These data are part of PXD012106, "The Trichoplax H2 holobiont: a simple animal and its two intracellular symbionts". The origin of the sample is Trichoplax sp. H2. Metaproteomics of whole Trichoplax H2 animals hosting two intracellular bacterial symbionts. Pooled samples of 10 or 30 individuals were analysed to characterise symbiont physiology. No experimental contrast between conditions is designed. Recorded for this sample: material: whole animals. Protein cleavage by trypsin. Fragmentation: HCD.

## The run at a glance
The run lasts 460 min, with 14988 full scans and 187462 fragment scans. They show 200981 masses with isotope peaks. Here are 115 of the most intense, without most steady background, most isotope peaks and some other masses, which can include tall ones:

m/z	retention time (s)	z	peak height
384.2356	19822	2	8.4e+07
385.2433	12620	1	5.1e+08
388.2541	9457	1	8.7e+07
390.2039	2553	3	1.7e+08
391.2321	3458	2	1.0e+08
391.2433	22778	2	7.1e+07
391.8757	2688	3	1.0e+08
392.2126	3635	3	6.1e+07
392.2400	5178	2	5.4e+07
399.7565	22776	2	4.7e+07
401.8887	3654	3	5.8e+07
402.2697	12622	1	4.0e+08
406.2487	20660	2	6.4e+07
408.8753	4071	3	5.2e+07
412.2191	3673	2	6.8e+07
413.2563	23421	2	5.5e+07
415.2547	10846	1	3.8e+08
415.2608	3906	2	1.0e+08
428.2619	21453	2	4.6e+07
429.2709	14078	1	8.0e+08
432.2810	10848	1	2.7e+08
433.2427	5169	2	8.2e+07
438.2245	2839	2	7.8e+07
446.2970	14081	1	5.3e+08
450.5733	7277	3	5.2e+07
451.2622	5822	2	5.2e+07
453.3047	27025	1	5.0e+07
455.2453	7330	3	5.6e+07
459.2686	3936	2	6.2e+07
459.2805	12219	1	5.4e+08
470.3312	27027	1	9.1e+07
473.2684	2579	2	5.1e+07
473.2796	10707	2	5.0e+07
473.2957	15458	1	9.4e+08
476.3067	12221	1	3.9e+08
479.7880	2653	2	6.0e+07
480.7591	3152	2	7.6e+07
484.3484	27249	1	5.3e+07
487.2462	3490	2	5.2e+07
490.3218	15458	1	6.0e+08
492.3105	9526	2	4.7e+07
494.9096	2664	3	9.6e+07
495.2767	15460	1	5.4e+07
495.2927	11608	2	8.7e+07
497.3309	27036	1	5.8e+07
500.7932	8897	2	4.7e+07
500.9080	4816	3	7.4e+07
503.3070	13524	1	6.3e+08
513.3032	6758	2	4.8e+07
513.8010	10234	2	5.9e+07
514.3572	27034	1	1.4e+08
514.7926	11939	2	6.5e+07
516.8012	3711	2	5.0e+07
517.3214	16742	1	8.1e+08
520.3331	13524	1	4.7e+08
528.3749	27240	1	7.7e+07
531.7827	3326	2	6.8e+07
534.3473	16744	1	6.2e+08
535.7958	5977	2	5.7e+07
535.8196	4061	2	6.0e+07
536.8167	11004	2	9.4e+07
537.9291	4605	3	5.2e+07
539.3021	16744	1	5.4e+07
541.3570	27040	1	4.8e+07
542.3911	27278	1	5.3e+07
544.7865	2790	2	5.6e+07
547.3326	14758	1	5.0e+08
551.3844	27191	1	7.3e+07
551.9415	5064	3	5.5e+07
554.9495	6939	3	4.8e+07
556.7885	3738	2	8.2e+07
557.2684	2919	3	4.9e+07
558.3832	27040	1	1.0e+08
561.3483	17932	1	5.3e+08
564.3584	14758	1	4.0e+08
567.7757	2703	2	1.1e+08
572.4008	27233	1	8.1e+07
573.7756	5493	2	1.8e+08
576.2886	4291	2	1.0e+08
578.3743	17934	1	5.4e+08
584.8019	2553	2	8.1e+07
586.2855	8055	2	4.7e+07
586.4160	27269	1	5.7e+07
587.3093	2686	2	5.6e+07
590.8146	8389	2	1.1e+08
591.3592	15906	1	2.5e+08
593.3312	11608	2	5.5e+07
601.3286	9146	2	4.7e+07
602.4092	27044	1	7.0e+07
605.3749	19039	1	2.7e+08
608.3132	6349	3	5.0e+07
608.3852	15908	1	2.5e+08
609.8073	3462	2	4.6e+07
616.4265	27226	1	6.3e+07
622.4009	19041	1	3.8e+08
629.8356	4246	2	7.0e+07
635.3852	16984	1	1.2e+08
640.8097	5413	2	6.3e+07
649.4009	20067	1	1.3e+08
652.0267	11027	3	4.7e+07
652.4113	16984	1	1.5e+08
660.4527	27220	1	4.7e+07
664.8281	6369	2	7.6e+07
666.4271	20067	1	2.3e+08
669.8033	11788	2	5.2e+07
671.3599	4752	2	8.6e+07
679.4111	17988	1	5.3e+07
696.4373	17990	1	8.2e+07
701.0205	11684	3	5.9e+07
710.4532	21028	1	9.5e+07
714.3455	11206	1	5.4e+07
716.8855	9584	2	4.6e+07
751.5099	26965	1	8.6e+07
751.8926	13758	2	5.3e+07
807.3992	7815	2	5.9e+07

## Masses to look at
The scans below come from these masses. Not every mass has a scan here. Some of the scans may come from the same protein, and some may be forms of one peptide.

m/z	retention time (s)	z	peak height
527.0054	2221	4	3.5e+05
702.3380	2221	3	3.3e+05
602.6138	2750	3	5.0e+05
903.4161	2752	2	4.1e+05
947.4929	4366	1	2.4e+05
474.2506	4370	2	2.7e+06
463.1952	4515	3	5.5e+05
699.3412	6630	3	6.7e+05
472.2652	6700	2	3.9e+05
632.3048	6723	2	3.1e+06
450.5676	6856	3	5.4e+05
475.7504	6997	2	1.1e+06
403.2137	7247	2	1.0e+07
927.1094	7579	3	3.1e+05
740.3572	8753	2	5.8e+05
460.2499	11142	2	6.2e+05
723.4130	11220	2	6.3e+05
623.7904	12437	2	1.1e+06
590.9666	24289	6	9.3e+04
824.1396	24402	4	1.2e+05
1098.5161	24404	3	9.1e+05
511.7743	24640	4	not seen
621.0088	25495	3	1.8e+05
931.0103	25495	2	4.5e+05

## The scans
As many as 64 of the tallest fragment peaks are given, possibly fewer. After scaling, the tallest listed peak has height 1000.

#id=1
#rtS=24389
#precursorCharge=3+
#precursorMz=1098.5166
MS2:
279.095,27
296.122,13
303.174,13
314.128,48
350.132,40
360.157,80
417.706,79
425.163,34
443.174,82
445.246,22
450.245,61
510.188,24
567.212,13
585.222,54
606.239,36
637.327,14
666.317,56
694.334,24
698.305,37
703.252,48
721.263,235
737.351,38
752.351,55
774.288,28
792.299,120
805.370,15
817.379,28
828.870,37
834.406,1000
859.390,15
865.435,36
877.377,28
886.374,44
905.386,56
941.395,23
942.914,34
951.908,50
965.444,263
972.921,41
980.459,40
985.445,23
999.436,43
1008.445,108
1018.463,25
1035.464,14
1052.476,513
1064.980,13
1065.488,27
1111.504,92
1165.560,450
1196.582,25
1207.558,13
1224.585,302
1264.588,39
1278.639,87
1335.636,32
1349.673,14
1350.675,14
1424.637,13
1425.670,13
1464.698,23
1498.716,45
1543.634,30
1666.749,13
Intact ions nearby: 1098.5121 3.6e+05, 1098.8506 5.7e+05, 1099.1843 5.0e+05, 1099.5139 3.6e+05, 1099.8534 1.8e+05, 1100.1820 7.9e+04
Match: LMDIDSEHLGIPDTEYDAIISMPASEFQR 99%
Source protein: DNA sliding clamp PCNA (TRIADDRAFT_50695, B3S4Q9, Trichoplax adhaerens)
Marked peaks: y2 (303.174), y3 (450.245), y5 (666.317), y6 (737.351), y7 (834.406), y7++ (417.706), y8 (965.444), y9 (1052.476), y10 (1165.560), y11 (1278.639), y12 (1349.673), y13 (1464.698), y18++ (1035.464), b3 (360.157), b8 (941.395), b10 (1111.504), b11 (1224.585), b15 (1666.749), b17++ (972.921), b18++ (1008.445), b19++ (1064.980), y7-NH3 (817.379), b18-H2O++ (999.436), a11 (1196.582), internal YD (279.095), internal YDA (350.132), internal PDTE (443.174), internal IISM (445.246), internal PDTEY (606.239), internal PDTEYD (721.263), b19++ isotope (1065.488), y12 isotope (1350.675)

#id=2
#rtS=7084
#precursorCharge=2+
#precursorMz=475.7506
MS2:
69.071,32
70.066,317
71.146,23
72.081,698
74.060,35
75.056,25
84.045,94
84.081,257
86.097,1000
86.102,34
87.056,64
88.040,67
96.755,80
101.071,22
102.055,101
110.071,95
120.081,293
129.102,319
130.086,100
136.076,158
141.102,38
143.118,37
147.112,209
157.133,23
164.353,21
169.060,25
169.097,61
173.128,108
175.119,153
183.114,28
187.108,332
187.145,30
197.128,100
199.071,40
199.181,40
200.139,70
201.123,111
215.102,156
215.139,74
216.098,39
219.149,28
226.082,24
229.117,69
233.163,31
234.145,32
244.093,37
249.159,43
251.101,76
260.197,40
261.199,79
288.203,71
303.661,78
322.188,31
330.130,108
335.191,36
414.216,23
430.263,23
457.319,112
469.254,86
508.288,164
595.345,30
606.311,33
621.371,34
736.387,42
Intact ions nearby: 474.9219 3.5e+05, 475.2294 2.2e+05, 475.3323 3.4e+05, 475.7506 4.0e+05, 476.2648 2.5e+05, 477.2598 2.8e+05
Match: VDDIGYIR 95%
Source protein: DNA sliding clamp PCNA (TRIADDRAFT_50695, B3S4Q9, Trichoplax adhaerens)
Marked peaks: y1 (175.119), y2 (288.203), y4 (508.288), y5 (621.371), b2 (215.102), b3 (330.130), a2 (187.108), internal DI-CO (201.123), internal DI (229.117), immonium V (72.081), immonium L/I (86.097), immonium D (88.040), immonium Y (136.076)

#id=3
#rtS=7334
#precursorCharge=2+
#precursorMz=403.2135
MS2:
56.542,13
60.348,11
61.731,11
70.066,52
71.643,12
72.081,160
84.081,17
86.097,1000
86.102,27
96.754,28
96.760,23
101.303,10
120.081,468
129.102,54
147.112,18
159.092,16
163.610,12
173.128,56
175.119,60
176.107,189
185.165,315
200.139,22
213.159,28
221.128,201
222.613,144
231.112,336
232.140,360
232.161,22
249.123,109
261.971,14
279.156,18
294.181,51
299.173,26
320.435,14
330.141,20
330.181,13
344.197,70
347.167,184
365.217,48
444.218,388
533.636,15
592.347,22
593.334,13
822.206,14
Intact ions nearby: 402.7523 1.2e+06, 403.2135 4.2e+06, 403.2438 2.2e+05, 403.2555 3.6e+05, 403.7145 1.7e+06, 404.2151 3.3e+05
Match: no confident match

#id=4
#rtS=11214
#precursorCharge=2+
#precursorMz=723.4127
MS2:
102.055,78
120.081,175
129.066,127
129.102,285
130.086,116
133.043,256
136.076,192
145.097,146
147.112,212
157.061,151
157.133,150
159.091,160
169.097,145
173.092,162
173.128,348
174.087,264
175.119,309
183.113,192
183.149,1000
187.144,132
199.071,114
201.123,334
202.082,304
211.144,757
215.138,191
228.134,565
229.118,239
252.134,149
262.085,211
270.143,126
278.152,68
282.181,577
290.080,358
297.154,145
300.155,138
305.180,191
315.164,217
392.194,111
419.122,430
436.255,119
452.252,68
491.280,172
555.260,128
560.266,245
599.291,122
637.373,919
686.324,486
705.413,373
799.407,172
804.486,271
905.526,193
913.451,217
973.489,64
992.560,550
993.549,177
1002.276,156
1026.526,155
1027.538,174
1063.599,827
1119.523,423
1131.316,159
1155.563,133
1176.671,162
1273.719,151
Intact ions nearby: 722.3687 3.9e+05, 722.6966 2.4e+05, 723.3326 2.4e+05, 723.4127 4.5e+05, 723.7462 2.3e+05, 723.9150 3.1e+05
Match: ATPLASTVTLSVSAK 99%
Source protein: DNA sliding clamp PCNA (TRIADDRAFT_50695, B3S4Q9, Trichoplax adhaerens)
Marked peaks: y1 (147.112), y3 (305.180), y5 (491.280), y7 (705.413), y8 (804.486), y9 (905.526), y10 (992.560), y11 (1063.599), y12 (1176.671), y13 (1273.719), y13++ (637.373), b2 (173.092), b3 (270.143), y1-H2O (129.102), y1-NH3 (130.086), y2-NH3 (201.123), b3-H2O (252.134), b5-H2O (436.255), a2 (145.097), internal PLA (282.181)
Likely also present: C(cam)EELNISGGFYR (2+, m/z 722.83): y1 (175.119), b2 (290.080), b3 (419.122), y5 (599.291), y6 (686.324), y7 (799.407), y8 (913.451)

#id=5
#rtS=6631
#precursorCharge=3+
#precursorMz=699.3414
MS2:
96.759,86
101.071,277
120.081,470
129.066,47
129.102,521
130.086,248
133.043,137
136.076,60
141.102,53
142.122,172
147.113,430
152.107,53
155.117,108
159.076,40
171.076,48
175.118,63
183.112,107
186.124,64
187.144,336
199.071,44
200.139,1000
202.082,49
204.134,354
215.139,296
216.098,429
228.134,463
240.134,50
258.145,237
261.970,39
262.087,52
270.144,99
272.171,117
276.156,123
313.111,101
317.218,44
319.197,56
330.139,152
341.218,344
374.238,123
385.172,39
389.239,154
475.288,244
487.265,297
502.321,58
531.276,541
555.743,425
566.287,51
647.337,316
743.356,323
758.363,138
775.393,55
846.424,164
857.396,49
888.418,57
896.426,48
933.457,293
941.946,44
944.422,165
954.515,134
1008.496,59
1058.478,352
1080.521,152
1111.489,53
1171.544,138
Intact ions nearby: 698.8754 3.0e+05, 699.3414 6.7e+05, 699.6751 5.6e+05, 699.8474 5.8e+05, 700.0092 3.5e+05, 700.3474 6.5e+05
Match: ITC(cam)NKDGVQFSAQGDTGIGK 99%
Source protein: DNA sliding clamp PCNA (TRIADDRAFT_50695, B3S4Q9, Trichoplax adhaerens)
Marked peaks: y1 (147.113), y2 (204.134), y3 (317.218), y4 (374.238), y5 (475.288), y7 (647.337), y8 (775.393), y9 (846.424), y10 (933.457), y11 (1080.521), b2 (215.139), b8 (888.418), y1-H2O (129.102), y1-NH3 (130.086), y2-H2O (186.124), y8-NH3 (758.363), a2 (187.144), internal GIG (228.134), immonium Q (101.071), immonium F (120.081), immonium C(cam) (133.043)

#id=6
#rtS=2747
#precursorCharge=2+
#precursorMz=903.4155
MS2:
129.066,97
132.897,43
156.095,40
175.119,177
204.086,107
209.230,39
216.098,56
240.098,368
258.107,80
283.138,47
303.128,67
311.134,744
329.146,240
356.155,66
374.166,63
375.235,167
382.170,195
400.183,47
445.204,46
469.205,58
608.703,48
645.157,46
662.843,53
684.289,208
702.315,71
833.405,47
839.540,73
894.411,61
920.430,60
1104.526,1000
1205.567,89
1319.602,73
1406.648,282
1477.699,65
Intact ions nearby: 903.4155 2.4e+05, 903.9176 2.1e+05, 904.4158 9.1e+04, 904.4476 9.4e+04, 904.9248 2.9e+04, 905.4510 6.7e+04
Match: EQAASNTPSSNQSETVR 99%
Source protein: Peroxisomal membrane protein PEX14 (TRIADDRAFT_57725, B3S087, Trichoplax adhaerens)
Marked peaks: y1 (175.119), y3 (375.235), y7 (833.405), y8 (920.430), y10 (1104.526), y11 (1205.567), y12 (1319.602), y13 (1406.648), y14 (1477.699), b2 (258.107), b3 (329.146), b4 (400.183), b7 (702.315), b2-H2O (240.098), b3-H2O (311.134), b4-H2O (382.170), b5-H2O (469.205), b7-H2O (684.289), parent-H2O++ (894.411), internal NT (216.098), internal SNT (303.128), internal ASNT (374.166)

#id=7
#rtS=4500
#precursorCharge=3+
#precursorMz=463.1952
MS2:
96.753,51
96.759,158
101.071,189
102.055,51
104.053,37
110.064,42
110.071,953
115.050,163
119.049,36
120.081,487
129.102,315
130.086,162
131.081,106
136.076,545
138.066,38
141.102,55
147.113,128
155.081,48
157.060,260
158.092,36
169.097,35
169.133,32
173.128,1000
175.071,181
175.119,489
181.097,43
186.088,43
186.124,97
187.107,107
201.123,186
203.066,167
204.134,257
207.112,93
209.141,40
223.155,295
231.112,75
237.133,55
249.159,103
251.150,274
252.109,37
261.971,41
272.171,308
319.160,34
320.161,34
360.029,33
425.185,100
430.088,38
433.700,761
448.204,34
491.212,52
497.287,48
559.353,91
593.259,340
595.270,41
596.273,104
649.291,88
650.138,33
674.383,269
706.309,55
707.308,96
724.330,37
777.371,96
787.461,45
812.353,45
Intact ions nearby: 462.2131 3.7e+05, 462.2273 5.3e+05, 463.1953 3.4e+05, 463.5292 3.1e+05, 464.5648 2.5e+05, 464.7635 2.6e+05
Match: SDGFDPYRC(cam)DR 60%; or another sequence or form 40%
Source protein: DNA sliding clamp PCNA (TRIADDRAFT_50695, B3S4Q9, Trichoplax adhaerens), if the peptide is right
Marked peaks: y1 (175.119), y6++ (433.700), y7++ (491.212), y9++ (593.259), b2 (203.066), y1-NH3 (158.092), y6-NH3++ (425.185), a2 (175.071), immonium F (120.081), immonium Y (136.076)

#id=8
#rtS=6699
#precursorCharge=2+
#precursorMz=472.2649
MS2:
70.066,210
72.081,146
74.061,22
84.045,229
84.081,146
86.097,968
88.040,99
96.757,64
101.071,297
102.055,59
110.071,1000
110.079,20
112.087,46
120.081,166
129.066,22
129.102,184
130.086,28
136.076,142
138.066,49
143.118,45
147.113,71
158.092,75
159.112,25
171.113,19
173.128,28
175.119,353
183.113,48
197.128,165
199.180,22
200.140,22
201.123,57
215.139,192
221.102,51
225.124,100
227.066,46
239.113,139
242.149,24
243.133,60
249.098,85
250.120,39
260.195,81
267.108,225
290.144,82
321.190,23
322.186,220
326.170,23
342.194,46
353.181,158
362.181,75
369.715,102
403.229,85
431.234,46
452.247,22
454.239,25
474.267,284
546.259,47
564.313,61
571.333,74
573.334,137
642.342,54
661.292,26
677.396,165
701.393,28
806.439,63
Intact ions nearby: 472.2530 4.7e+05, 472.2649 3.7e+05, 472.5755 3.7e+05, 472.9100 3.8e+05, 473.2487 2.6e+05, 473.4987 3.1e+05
Match: ELQVAIDR 99%
Source protein: Peroxisomal membrane protein PEX14 (TRIADDRAFT_57725, B3S087, Trichoplax adhaerens)
Marked peaks: y1 (175.119), y2 (290.144), y3 (403.229), y4 (474.267), y5 (573.334), y6 (701.393), b2 (243.133), y1-NH3 (158.092), y6-H2O++ (342.194), b2-H2O (225.124), b3-H2O (353.181), b4-H2O (452.247), a1 (102.055), a2 (215.139), immonium V (72.081), immonium E-H2O (84.045), immonium L/I (86.097), immonium D (88.040), immonium Q (101.071), immonium R-NH3 (112.087)
Likely also present: KLDGLDLDDQQR (3+, m/z 472.58): y3 (431.234), y4 (546.259), b6 (642.342), y5 (661.292)

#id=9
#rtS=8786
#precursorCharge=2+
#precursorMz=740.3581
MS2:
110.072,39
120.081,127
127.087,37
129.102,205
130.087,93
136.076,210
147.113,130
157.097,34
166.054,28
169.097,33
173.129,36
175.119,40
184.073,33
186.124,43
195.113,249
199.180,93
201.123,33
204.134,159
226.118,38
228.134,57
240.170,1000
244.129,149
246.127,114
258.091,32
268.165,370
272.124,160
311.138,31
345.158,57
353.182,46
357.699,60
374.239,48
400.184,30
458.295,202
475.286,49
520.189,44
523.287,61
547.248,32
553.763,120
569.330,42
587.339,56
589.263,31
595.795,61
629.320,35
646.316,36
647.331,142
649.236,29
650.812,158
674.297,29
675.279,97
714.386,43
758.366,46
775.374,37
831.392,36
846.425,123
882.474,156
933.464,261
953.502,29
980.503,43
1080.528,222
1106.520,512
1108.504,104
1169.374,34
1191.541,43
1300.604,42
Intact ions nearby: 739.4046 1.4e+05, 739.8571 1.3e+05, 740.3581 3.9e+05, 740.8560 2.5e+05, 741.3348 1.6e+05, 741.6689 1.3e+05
Against scan 5, the neutral mass is about 616.30 Da lighter. The peaks in common include that scan's y1, y2, y4, y5, y7, y9, y10 and y11. Moved by the same mass: that scan's b8 to 272.124 (b3 here).
Match: DGVQFSAQGDTGIGK 99%
Source protein: DNA sliding clamp PCNA (TRIADDRAFT_50695, B3S4Q9, Trichoplax adhaerens)
Marked peaks: y1 (147.113), y2 (204.134), y4 (374.239), y5 (475.286), y7 (647.331), y9 (846.425), y10 (933.464), y11 (1080.528), b3 (272.124), b4 (400.184), b5 (547.248), y1-H2O (129.102), y1-NH3 (130.087), y2-H2O (186.124), y7-H2O (629.320), y8-NH3 (758.366), y12-H2O++ (595.795), a3 (244.129), internal GIG (228.134), immonium F (120.081)

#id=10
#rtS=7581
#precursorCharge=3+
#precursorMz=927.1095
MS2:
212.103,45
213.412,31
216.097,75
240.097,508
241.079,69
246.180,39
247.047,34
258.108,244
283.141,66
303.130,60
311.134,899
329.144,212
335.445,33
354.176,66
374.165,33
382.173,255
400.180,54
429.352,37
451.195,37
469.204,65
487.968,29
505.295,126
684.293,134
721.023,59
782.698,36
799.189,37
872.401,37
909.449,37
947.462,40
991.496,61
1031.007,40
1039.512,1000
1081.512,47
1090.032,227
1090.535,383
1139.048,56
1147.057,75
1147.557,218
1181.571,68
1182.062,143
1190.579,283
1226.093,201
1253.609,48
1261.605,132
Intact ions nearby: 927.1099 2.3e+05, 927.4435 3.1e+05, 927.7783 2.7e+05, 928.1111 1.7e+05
Against scan 6, the neutral mass is about 973.49 Da heavier. Recurring here: that scan's b2, b3 and b4.
Match: EQAASNTPSSNQSETVRENMISTAVK 90%
Source protein: Peroxisomal membrane protein PEX14 (TRIADDRAFT_57725, B3S087, Trichoplax adhaerens)
Marked peaks: y2 (246.180), y5 (505.295), y17++ (947.462), y19++ (1039.512), y20++ (1090.032), y21++ (1147.057), y22++ (1190.579), y23++ (1226.093), y24++ (1261.605), b2 (258.108), b3 (329.144), b4 (400.180), y19-NH3++ (1031.007), y20-NH3++ (1081.512), y22-H2O++ (1181.571), y22-NH3++ (1182.062), b2-H2O (240.097), b2-NH3 (241.079), b3-H2O (311.134), b4-H2O (382.173), b5-H2O (469.204), b7-H2O (684.293), internal NT (216.097), internal SNT (303.130), internal ASNT (374.165), y20++ isotope (1090.535)

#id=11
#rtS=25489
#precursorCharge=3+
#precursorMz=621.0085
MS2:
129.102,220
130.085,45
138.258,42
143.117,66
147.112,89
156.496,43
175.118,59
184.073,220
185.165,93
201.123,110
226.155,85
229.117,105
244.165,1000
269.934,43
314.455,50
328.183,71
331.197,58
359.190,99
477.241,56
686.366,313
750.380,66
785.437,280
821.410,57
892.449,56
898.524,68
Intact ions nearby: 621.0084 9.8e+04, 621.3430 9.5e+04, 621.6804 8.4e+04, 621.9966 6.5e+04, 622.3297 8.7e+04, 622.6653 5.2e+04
Match: FGFGILDAAALVDIVDPK 99%
Source protein: P/Homo B domain-containing protein (TRIADDRAFT_22925, B3RSJ2, Trichoplax adhaerens)
Marked peaks: y1 (147.112), y2 (244.165), y3 (359.190), y6 (686.366), y7 (785.437), y8 (898.524), b7 (750.380), b8 (821.410), b9 (892.449), y1-H2O (129.102), y1-NH3 (130.085), y2-H2O (226.155), internal LD-CO (201.123), internal LD (229.117), internal LVD (328.183)

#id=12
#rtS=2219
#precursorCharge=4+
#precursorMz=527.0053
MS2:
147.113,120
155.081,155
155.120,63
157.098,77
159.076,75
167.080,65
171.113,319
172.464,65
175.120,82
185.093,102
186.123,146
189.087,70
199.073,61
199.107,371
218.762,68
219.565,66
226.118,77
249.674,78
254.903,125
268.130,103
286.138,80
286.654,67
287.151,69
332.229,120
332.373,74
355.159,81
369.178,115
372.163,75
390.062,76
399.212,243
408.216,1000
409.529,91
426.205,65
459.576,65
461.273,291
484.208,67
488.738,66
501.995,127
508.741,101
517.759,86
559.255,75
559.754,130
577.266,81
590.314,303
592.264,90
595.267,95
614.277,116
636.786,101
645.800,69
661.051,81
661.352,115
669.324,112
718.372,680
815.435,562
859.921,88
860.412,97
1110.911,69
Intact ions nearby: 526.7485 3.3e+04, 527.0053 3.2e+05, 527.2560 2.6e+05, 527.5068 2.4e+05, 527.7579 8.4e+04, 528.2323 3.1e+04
Match: TPSTTGSEGGKDATPGAEEGKK 99%
Source protein: Peroxisomal membrane protein PEX14 (TRIADDRAFT_57725, B3S087, Trichoplax adhaerens)
Marked peaks: y1 (147.113), y3 (332.229), y4 (461.273), y5 (590.314), y6 (661.352), y7 (718.372), y8 (815.435), y8++ (408.216), y18++ (859.921), b2 (199.107), b3 (286.138), b12++ (559.754), b13++ (595.267), b14++ (645.800), y5-H2O++ (286.654), y5-NH3++ (287.151), y8-H2O++ (399.212), b3-H2O (268.130), b4-H2O (369.178), b7-H2O (614.277), b14-H2O++ (636.786), a2 (171.113), internal PG (155.081), internal PS-CO (157.098), internal TG (159.076), internal PS-H2O (167.080), internal PS (185.093), internal GK (186.123), internal ST (189.087), internal PGA (226.118), internal PGAE (355.159)

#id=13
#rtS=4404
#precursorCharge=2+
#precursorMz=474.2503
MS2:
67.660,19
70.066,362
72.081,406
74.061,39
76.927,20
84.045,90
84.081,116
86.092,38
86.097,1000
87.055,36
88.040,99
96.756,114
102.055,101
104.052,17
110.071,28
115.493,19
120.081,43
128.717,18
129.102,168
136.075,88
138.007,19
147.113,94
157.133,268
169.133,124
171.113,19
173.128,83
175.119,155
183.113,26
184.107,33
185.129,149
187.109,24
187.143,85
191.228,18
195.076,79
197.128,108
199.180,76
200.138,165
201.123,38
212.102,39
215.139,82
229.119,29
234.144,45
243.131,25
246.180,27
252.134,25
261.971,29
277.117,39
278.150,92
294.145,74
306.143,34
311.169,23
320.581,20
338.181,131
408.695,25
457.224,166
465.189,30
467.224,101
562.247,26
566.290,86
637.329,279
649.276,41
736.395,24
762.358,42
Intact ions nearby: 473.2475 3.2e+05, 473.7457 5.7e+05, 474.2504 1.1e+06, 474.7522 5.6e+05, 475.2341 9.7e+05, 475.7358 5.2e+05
Match: NPVAVEYR 99%
Source protein: DNA sliding clamp PCNA (TRIADDRAFT_50695, B3S4Q9, Trichoplax adhaerens)
Marked peaks: y1 (175.119), y2 (338.181), y3 (467.224), y4 (566.290), y5 (637.329), y6 (736.395), b2 (212.102), b3 (311.169), b2-NH3 (195.076), b3-NH3 (294.145), a1 (87.055), a2 (184.107), immonium P (70.066), immonium V (72.081), immonium E-H2O (84.045), immonium E (102.055), immonium Y (136.075)

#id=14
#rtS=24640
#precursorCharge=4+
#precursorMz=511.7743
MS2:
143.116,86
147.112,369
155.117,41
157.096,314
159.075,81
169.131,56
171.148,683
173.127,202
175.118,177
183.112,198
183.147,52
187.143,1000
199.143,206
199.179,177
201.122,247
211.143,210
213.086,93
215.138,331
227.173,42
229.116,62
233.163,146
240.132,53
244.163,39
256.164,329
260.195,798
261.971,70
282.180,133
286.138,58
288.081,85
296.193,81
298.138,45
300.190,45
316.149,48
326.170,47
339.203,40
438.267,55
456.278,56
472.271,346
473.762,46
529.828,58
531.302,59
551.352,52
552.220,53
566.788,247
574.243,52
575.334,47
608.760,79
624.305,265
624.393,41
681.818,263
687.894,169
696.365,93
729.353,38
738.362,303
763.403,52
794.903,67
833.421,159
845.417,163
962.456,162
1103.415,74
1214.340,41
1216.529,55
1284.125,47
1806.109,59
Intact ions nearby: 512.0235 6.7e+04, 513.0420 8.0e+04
Match: GVVVTILDDGLEHSHPDIK 99%
Source protein: P/Homo B domain-containing protein (TRIADDRAFT_22925, B3RSJ2, Trichoplax adhaerens)
Marked peaks: y1 (147.112), y2 (260.195), y4 (472.271), y6 (696.365), y7 (833.421), y8 (962.456), y10++ (566.788), y11++ (624.305), y12++ (681.818), y13++ (738.362), y14++ (794.903), y15++ (845.417), b2 (157.096), b3 (256.164), b5 (456.278), y13-H2O++ (729.353), b5-H2O (438.267), b6-H2O (551.352), internal VV-CO (171.148), internal VT-CO (173.127), internal VT-H2O (183.112), internal TI-CO (187.143), internal VV (199.143), internal IL-CO (199.179), internal VT (201.122), internal PD (213.086), internal TI (215.138), internal IL (227.173), internal LD (229.116), internal VVT-H2O (282.180), internal DGL (286.138), internal DDG (288.081), internal VVT (300.190), internal PDI (326.170)

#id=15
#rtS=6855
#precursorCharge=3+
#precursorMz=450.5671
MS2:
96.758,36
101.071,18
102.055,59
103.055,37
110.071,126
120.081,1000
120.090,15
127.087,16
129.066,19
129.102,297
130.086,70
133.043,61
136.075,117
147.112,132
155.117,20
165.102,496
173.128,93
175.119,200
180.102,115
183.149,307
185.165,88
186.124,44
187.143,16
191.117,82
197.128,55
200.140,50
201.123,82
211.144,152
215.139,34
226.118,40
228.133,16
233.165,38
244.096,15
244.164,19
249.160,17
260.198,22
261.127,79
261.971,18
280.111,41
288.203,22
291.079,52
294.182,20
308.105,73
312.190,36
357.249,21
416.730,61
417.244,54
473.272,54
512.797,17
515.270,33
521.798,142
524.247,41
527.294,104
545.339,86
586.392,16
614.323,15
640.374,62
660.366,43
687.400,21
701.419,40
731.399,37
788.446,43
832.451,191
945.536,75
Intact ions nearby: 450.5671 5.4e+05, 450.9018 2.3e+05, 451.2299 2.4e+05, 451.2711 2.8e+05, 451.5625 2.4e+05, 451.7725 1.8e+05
Match: FC(cam)PLTADKIER 99%
Source protein: P/Homo B domain-containing protein (TRIADDRAFT_22925, B3RSJ2, Trichoplax adhaerens)
Marked peaks: y1 (175.119), y3 (417.244), y4 (545.339), y5 (660.366), y6 (731.399), y7 (832.451), y7++ (416.730), y8 (945.536), y8++ (473.272), y9++ (521.798), b2 (308.105), y9-H2O++ (512.797), a2 (280.111), internal PLT-H2O (294.182), internal PLT (312.190), immonium E (102.055), immonium F (120.081), immonium C(cam) (133.043)

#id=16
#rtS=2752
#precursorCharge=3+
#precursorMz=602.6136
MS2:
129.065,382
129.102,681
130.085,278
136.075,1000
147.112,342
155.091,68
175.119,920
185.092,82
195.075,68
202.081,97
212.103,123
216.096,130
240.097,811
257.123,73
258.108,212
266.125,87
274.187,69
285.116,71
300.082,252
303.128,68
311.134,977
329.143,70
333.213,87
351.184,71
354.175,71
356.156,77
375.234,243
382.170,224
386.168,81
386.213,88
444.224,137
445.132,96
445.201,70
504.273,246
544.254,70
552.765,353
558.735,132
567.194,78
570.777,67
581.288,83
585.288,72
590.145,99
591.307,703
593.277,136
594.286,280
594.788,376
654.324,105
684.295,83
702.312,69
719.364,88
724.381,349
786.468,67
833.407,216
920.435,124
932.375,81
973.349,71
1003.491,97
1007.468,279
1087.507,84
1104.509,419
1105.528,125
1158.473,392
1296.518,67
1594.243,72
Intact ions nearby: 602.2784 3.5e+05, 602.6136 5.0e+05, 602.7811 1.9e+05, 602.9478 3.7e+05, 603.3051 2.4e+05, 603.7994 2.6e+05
The same neutral mass as scan 6, at another charge and at about the same time. The peaks in common include scan 6's b2, b3, b7, y1, y3, y7, y8 and y10.
Match: EQAASNTPSSNQSETVR 99%
Source protein: Peroxisomal membrane protein PEX14 (TRIADDRAFT_57725, B3S087, Trichoplax adhaerens)
Marked peaks: y1 (175.119), y2 (274.187), y3 (375.234), y4 (504.273), y5 (591.307), y6 (719.364), y7 (833.407), y8 (920.435), y9 (1007.468), y10 (1104.509), y10++ (552.765), b2 (258.108), b3 (329.143), b7 (702.312), y6-H2O++ (351.184), y10-NH3 (1087.507), y10-NH3++ (544.254), y11-H2O++ (594.286), y11-NH3++ (594.788), b2-H2O (240.097), b3-H2O (311.134), b4-H2O (382.170), b7-H2O (684.295), internal PS (185.092), internal SN (202.081), internal NT (216.096), internal SNT-H2O (285.116), internal SNT (303.128)

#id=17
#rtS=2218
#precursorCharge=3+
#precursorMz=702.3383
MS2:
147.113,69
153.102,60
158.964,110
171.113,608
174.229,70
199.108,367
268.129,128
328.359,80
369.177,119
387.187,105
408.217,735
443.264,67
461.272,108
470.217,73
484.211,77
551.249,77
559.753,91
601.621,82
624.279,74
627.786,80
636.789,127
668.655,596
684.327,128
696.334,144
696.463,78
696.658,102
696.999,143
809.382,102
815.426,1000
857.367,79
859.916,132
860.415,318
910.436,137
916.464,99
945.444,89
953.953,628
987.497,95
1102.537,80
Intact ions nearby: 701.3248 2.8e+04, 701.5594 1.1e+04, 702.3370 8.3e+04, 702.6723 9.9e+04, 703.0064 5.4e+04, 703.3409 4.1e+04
The same neutral mass as scan 12, in a different charge state and at about the same time. The peaks in common include scan 12's b2, b12++, y1, y4, y8, y8++ and y18++.
Match: TPSTTGSEGGKDATPGAEEGKK 90%
Source protein: Peroxisomal membrane protein PEX14 (TRIADDRAFT_57725, B3S087, Trichoplax adhaerens)
Marked peaks: y1 (147.113), y4 (461.272), y8 (815.426), y8++ (408.217), y11 (1102.537), y17++ (809.382), y18++ (859.916), y19++ (910.436), y20++ (953.953), y21+++ (668.655), b2 (199.108), b4 (387.187), b12++ (559.753), y4-H2O (443.264), y20-NH3++ (945.444), b3-H2O (268.129), b4-H2O (369.177), b10-H2O (857.367), b14-H2O++ (636.789), a2 (171.113), parent-H2O+++ (696.334), parent-NH3+++ (696.658)

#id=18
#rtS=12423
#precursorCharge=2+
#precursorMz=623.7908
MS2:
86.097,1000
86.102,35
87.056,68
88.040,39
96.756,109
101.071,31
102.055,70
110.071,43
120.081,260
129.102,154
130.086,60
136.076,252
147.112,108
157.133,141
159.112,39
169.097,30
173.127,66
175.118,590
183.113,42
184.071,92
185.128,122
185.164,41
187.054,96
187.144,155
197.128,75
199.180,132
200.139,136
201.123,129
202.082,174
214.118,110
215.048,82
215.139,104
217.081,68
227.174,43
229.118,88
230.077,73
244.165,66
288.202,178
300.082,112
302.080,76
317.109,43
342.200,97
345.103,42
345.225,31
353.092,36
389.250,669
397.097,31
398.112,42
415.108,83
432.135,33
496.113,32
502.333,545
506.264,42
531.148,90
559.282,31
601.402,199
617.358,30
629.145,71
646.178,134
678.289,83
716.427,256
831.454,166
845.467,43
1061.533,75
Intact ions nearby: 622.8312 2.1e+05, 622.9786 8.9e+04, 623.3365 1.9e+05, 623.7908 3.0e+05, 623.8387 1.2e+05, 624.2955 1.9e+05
Match: C(pyrocam)ASNDDVITIR 75%; or another sequence or form 25%
Source protein: DNA sliding clamp PCNA (TRIADDRAFT_50695, B3S4Q9, Trichoplax adhaerens), if the peptide is right
Marked peaks: y1 (175.118), y2 (288.202), y3 (389.250), y4 (502.333), y5 (601.402), y6 (716.427), y7 (831.454), b2 (215.048), b3 (302.080), b5 (531.148), b6 (646.178), b4-H2O (398.112), b6-NH3 (629.145), a2 (187.054), internal SN-H2O (184.071), internal IT-CO (187.144), internal IT-H2O (197.128), internal SN (202.082), internal IT (215.139), internal ND (230.077), internal SND (317.109), internal NDD (345.103), internal SNDD (432.135), immonium L/I (86.097), immonium N (87.056), immonium D (88.040)

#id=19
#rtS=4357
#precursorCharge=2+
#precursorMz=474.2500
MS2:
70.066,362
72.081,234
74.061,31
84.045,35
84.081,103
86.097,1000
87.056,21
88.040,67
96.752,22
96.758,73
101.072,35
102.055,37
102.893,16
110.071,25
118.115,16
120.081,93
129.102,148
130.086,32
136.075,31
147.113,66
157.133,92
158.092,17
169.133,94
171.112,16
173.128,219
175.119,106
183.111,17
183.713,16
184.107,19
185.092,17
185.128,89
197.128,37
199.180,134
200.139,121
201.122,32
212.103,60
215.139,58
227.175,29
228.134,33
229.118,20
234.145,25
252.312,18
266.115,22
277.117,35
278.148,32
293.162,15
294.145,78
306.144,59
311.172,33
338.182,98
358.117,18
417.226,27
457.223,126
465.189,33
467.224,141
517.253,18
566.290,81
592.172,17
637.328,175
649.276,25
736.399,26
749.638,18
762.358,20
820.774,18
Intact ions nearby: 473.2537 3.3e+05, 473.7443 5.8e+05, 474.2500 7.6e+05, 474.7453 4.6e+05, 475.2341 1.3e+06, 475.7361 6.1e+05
Same precursor as scan 13. Shared peaks include scan 13's b2, b3, y1, y2, y3, y4, y5 and y6.
Match: NPVAVEYR 99%
Source protein: DNA sliding clamp PCNA (TRIADDRAFT_50695, B3S4Q9, Trichoplax adhaerens)
Marked peaks: y1 (175.119), y2 (338.182), y3 (467.224), y4 (566.290), y5 (637.328), y6 (736.399), y7++ (417.226), b2 (212.103), b3 (311.172), y1-NH3 (158.092), b3-H2O (293.162), b3-NH3 (294.145), a1 (87.056), a2 (184.107), immonium P (70.066), immonium V (72.081), immonium E-H2O (84.045), immonium E (102.055), immonium Y (136.075)

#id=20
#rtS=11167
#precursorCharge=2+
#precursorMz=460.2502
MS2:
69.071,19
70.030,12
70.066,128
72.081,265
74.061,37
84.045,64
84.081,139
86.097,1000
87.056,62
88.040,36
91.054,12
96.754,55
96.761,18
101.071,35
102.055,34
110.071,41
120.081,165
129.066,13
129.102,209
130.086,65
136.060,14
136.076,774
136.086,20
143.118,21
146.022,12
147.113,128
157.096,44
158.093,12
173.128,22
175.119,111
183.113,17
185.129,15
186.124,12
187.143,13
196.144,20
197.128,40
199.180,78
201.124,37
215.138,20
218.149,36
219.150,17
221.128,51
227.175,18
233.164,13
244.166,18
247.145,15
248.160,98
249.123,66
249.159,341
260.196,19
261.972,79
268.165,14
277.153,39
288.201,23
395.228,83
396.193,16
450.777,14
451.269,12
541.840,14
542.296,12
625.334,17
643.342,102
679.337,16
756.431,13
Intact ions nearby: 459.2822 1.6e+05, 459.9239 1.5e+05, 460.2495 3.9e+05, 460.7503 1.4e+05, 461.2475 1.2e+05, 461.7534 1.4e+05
Match: YLTFFTK 99%
Source protein: DNA sliding clamp PCNA (TRIADDRAFT_50695, B3S4Q9, Trichoplax adhaerens)
Marked peaks: y1 (147.113), y2 (248.160), y3 (395.228), y4 (542.296), y5 (643.342), y6 (756.431), b2 (277.153), y1-H2O (129.102), y1-NH3 (130.086), y5-H2O (625.334), a2 (249.159), internal LT-CO (187.143), internal LT-H2O (197.128), internal LT (215.138), internal TF-CO (221.128), internal TF (249.123), internal TFF (396.193), immonium T (74.061), immonium K-NH3 (84.081), immonium L/I (86.097), immonium F (120.081), immonium Y (136.076)

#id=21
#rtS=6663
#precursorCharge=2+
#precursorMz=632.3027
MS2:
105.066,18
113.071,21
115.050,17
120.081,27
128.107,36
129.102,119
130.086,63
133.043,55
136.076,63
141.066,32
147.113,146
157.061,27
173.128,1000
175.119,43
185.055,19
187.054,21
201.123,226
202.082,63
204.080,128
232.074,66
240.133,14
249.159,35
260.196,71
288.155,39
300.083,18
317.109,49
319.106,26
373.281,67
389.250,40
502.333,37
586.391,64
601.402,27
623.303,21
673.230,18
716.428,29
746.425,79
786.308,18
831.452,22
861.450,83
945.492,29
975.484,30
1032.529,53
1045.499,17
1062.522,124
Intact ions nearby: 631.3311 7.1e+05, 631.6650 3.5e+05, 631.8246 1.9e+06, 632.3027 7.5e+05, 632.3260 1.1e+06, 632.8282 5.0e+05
Match: C(cam)ASNDDVITIR 99%
Source protein: DNA sliding clamp PCNA (TRIADDRAFT_50695, B3S4Q9, Trichoplax adhaerens)
Marked peaks: y1 (175.119), y3 (389.250), y4 (502.333), y5 (601.402), y6 (716.428), y7 (831.452), y8 (945.492), y9 (1032.529), b2 (232.074), b3 (319.106), a1 (133.043), a2 (204.080)
Likely also present: SISNDC(cam)GGVIIK (2+, m/z 631.82): y1 (147.113), b2 (201.123), y2 (260.196), b3 (288.155), y3 (373.281), y6 (586.391), y7 (746.425), y8 (861.450), y9 (975.484), y10 (1062.522)

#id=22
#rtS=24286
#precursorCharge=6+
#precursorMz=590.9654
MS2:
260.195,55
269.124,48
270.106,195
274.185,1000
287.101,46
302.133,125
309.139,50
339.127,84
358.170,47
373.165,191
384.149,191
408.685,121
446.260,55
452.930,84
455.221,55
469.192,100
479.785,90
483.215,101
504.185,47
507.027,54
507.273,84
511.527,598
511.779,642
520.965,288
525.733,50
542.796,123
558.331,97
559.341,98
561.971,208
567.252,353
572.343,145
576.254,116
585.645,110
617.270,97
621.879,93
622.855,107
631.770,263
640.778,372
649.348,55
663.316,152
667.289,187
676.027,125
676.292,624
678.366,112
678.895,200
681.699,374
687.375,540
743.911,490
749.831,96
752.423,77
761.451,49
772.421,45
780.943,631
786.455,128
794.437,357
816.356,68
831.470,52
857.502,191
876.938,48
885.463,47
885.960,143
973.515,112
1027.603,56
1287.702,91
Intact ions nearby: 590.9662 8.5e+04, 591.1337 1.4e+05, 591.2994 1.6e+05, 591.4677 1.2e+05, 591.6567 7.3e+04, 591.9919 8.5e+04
Match: unknown

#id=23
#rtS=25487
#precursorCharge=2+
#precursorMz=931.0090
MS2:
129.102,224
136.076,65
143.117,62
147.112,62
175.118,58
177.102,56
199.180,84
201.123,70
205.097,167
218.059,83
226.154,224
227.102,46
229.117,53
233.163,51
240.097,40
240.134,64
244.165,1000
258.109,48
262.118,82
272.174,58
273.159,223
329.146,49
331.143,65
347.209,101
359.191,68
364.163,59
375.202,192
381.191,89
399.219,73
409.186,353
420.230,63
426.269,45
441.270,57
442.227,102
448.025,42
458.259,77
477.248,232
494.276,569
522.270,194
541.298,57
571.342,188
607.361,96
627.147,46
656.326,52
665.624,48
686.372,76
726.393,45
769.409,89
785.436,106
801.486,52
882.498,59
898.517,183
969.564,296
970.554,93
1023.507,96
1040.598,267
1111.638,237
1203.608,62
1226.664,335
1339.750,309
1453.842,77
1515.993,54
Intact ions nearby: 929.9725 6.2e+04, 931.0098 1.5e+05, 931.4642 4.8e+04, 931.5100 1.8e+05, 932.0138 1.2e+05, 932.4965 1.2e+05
The same neutral mass as scan 11, at another charge and at about the same time. Shared peaks include scan 11's y1, y2, y3, y6, y7 and y8.
Match: FGFGILDAAALVDIVDPK 99%
Source protein: P/Homo B domain-containing protein (TRIADDRAFT_22925, B3RSJ2, Trichoplax adhaerens)
Marked peaks: y1 (147.112), y2 (244.165), y3 (359.191), y4 (458.259), y5 (571.342), y6 (686.372), y7 (785.436), y8 (898.517), y9 (969.564), y10 (1040.598), y11 (1111.638), y12 (1226.664), y13 (1339.750), b2 (205.097), b4 (409.186), b5 (522.270), y1-H2O (129.102), y2-H2O (226.154), a2 (177.102), a4 (381.191), a5 (494.276), internal LD-CO (201.123), internal LD (229.117), internal DAA (258.109), internal GFG (262.118), internal DAAA (329.146), internal GFGI (375.202), internal GILD (399.219), internal LVDI (441.270)

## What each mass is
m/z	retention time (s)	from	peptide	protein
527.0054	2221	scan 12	TPSTTGSEGGKDATPGAEEGKK	Peroxisomal membrane protein PEX14 (B3S087)
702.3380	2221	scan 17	TPSTTGSEGGKDATPGAEEGKK	Peroxisomal membrane protein PEX14 (B3S087)
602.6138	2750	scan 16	EQAASNTPSSNQSETVR	Peroxisomal membrane protein PEX14 (B3S087)
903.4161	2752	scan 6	EQAASNTPSSNQSETVR	Peroxisomal membrane protein PEX14 (B3S087)
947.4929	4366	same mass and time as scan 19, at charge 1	NPVAVEYR	DNA sliding clamp PCNA (B3S4Q9)
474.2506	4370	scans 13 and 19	NPVAVEYR	DNA sliding clamp PCNA (B3S4Q9)
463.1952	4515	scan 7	SDGFDPYRC(cam)DR (uncertain)	DNA sliding clamp PCNA (B3S4Q9), if the peptide is right
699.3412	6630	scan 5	ITC(cam)NKDGVQFSAQGDTGIGK	DNA sliding clamp PCNA (B3S4Q9)
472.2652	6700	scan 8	ELQVAIDR	Peroxisomal membrane protein PEX14 (B3S087)
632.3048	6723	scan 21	C(cam)ASNDDVITIR	DNA sliding clamp PCNA (B3S4Q9)
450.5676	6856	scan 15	FC(cam)PLTADKIER	P/Homo B domain-containing protein (B3RSJ2)
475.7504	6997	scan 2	VDDIGYIR	DNA sliding clamp PCNA (B3S4Q9)
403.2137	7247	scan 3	not assigned	-
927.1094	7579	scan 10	EQAASNTPSSNQSETVRENMISTAVK	Peroxisomal membrane protein PEX14 (B3S087)
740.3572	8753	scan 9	DGVQFSAQGDTGIGK	DNA sliding clamp PCNA (B3S4Q9)
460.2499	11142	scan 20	YLTFFTK	DNA sliding clamp PCNA (B3S4Q9)
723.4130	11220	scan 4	ATPLASTVTLSVSAK	DNA sliding clamp PCNA (B3S4Q9)
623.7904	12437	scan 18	C(pyrocam)ASNDDVITIR (uncertain)	DNA sliding clamp PCNA (B3S4Q9), if the peptide is right
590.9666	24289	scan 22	not assigned	-
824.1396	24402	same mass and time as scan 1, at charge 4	LMDIDSEHLGIPDTEYDAIISMPASEFQR	DNA sliding clamp PCNA (B3S4Q9)
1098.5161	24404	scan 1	LMDIDSEHLGIPDTEYDAIISMPASEFQR	DNA sliding clamp PCNA (B3S4Q9)
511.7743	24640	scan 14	GVVVTILDDGLEHSHPDIK	P/Homo B domain-containing protein (B3RSJ2)
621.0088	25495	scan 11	FGFGILDAAALVDIVDPK	P/Homo B domain-containing protein (B3RSJ2)
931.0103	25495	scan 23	FGFGILDAAALVDIVDPK	P/Homo B domain-containing protein (B3RSJ2)

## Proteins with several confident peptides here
- Scans 1, 2, 4, 5, 9, 13, 19, 20 and 21: 8 peptides of DNA sliding clamp PCNA (TRIADDRAFT_50695, B3S4Q9, Trichoplax adhaerens). These scans cover residues 81-91, 118-146, 160-179 and 211-248 of its 261 residues. Scans 7 and 18 may belong here too.
- Scans 6, 8, 10, 12, 16 and 17: 4 peptides of Peroxisomal membrane protein PEX14 (TRIADDRAFT_57725, B3S087, Trichoplax adhaerens). These scans cover residues 8-55 and 83-90 of its 347 residues.
- Scans 11, 14, 15 and 23: 3 peptides of P/Homo B domain-containing protein (TRIADDRAFT_22925, B3RSJ2, Trichoplax adhaerens). These scans cover residues 168-186, 446-463 and 473-483 of its 726 residues.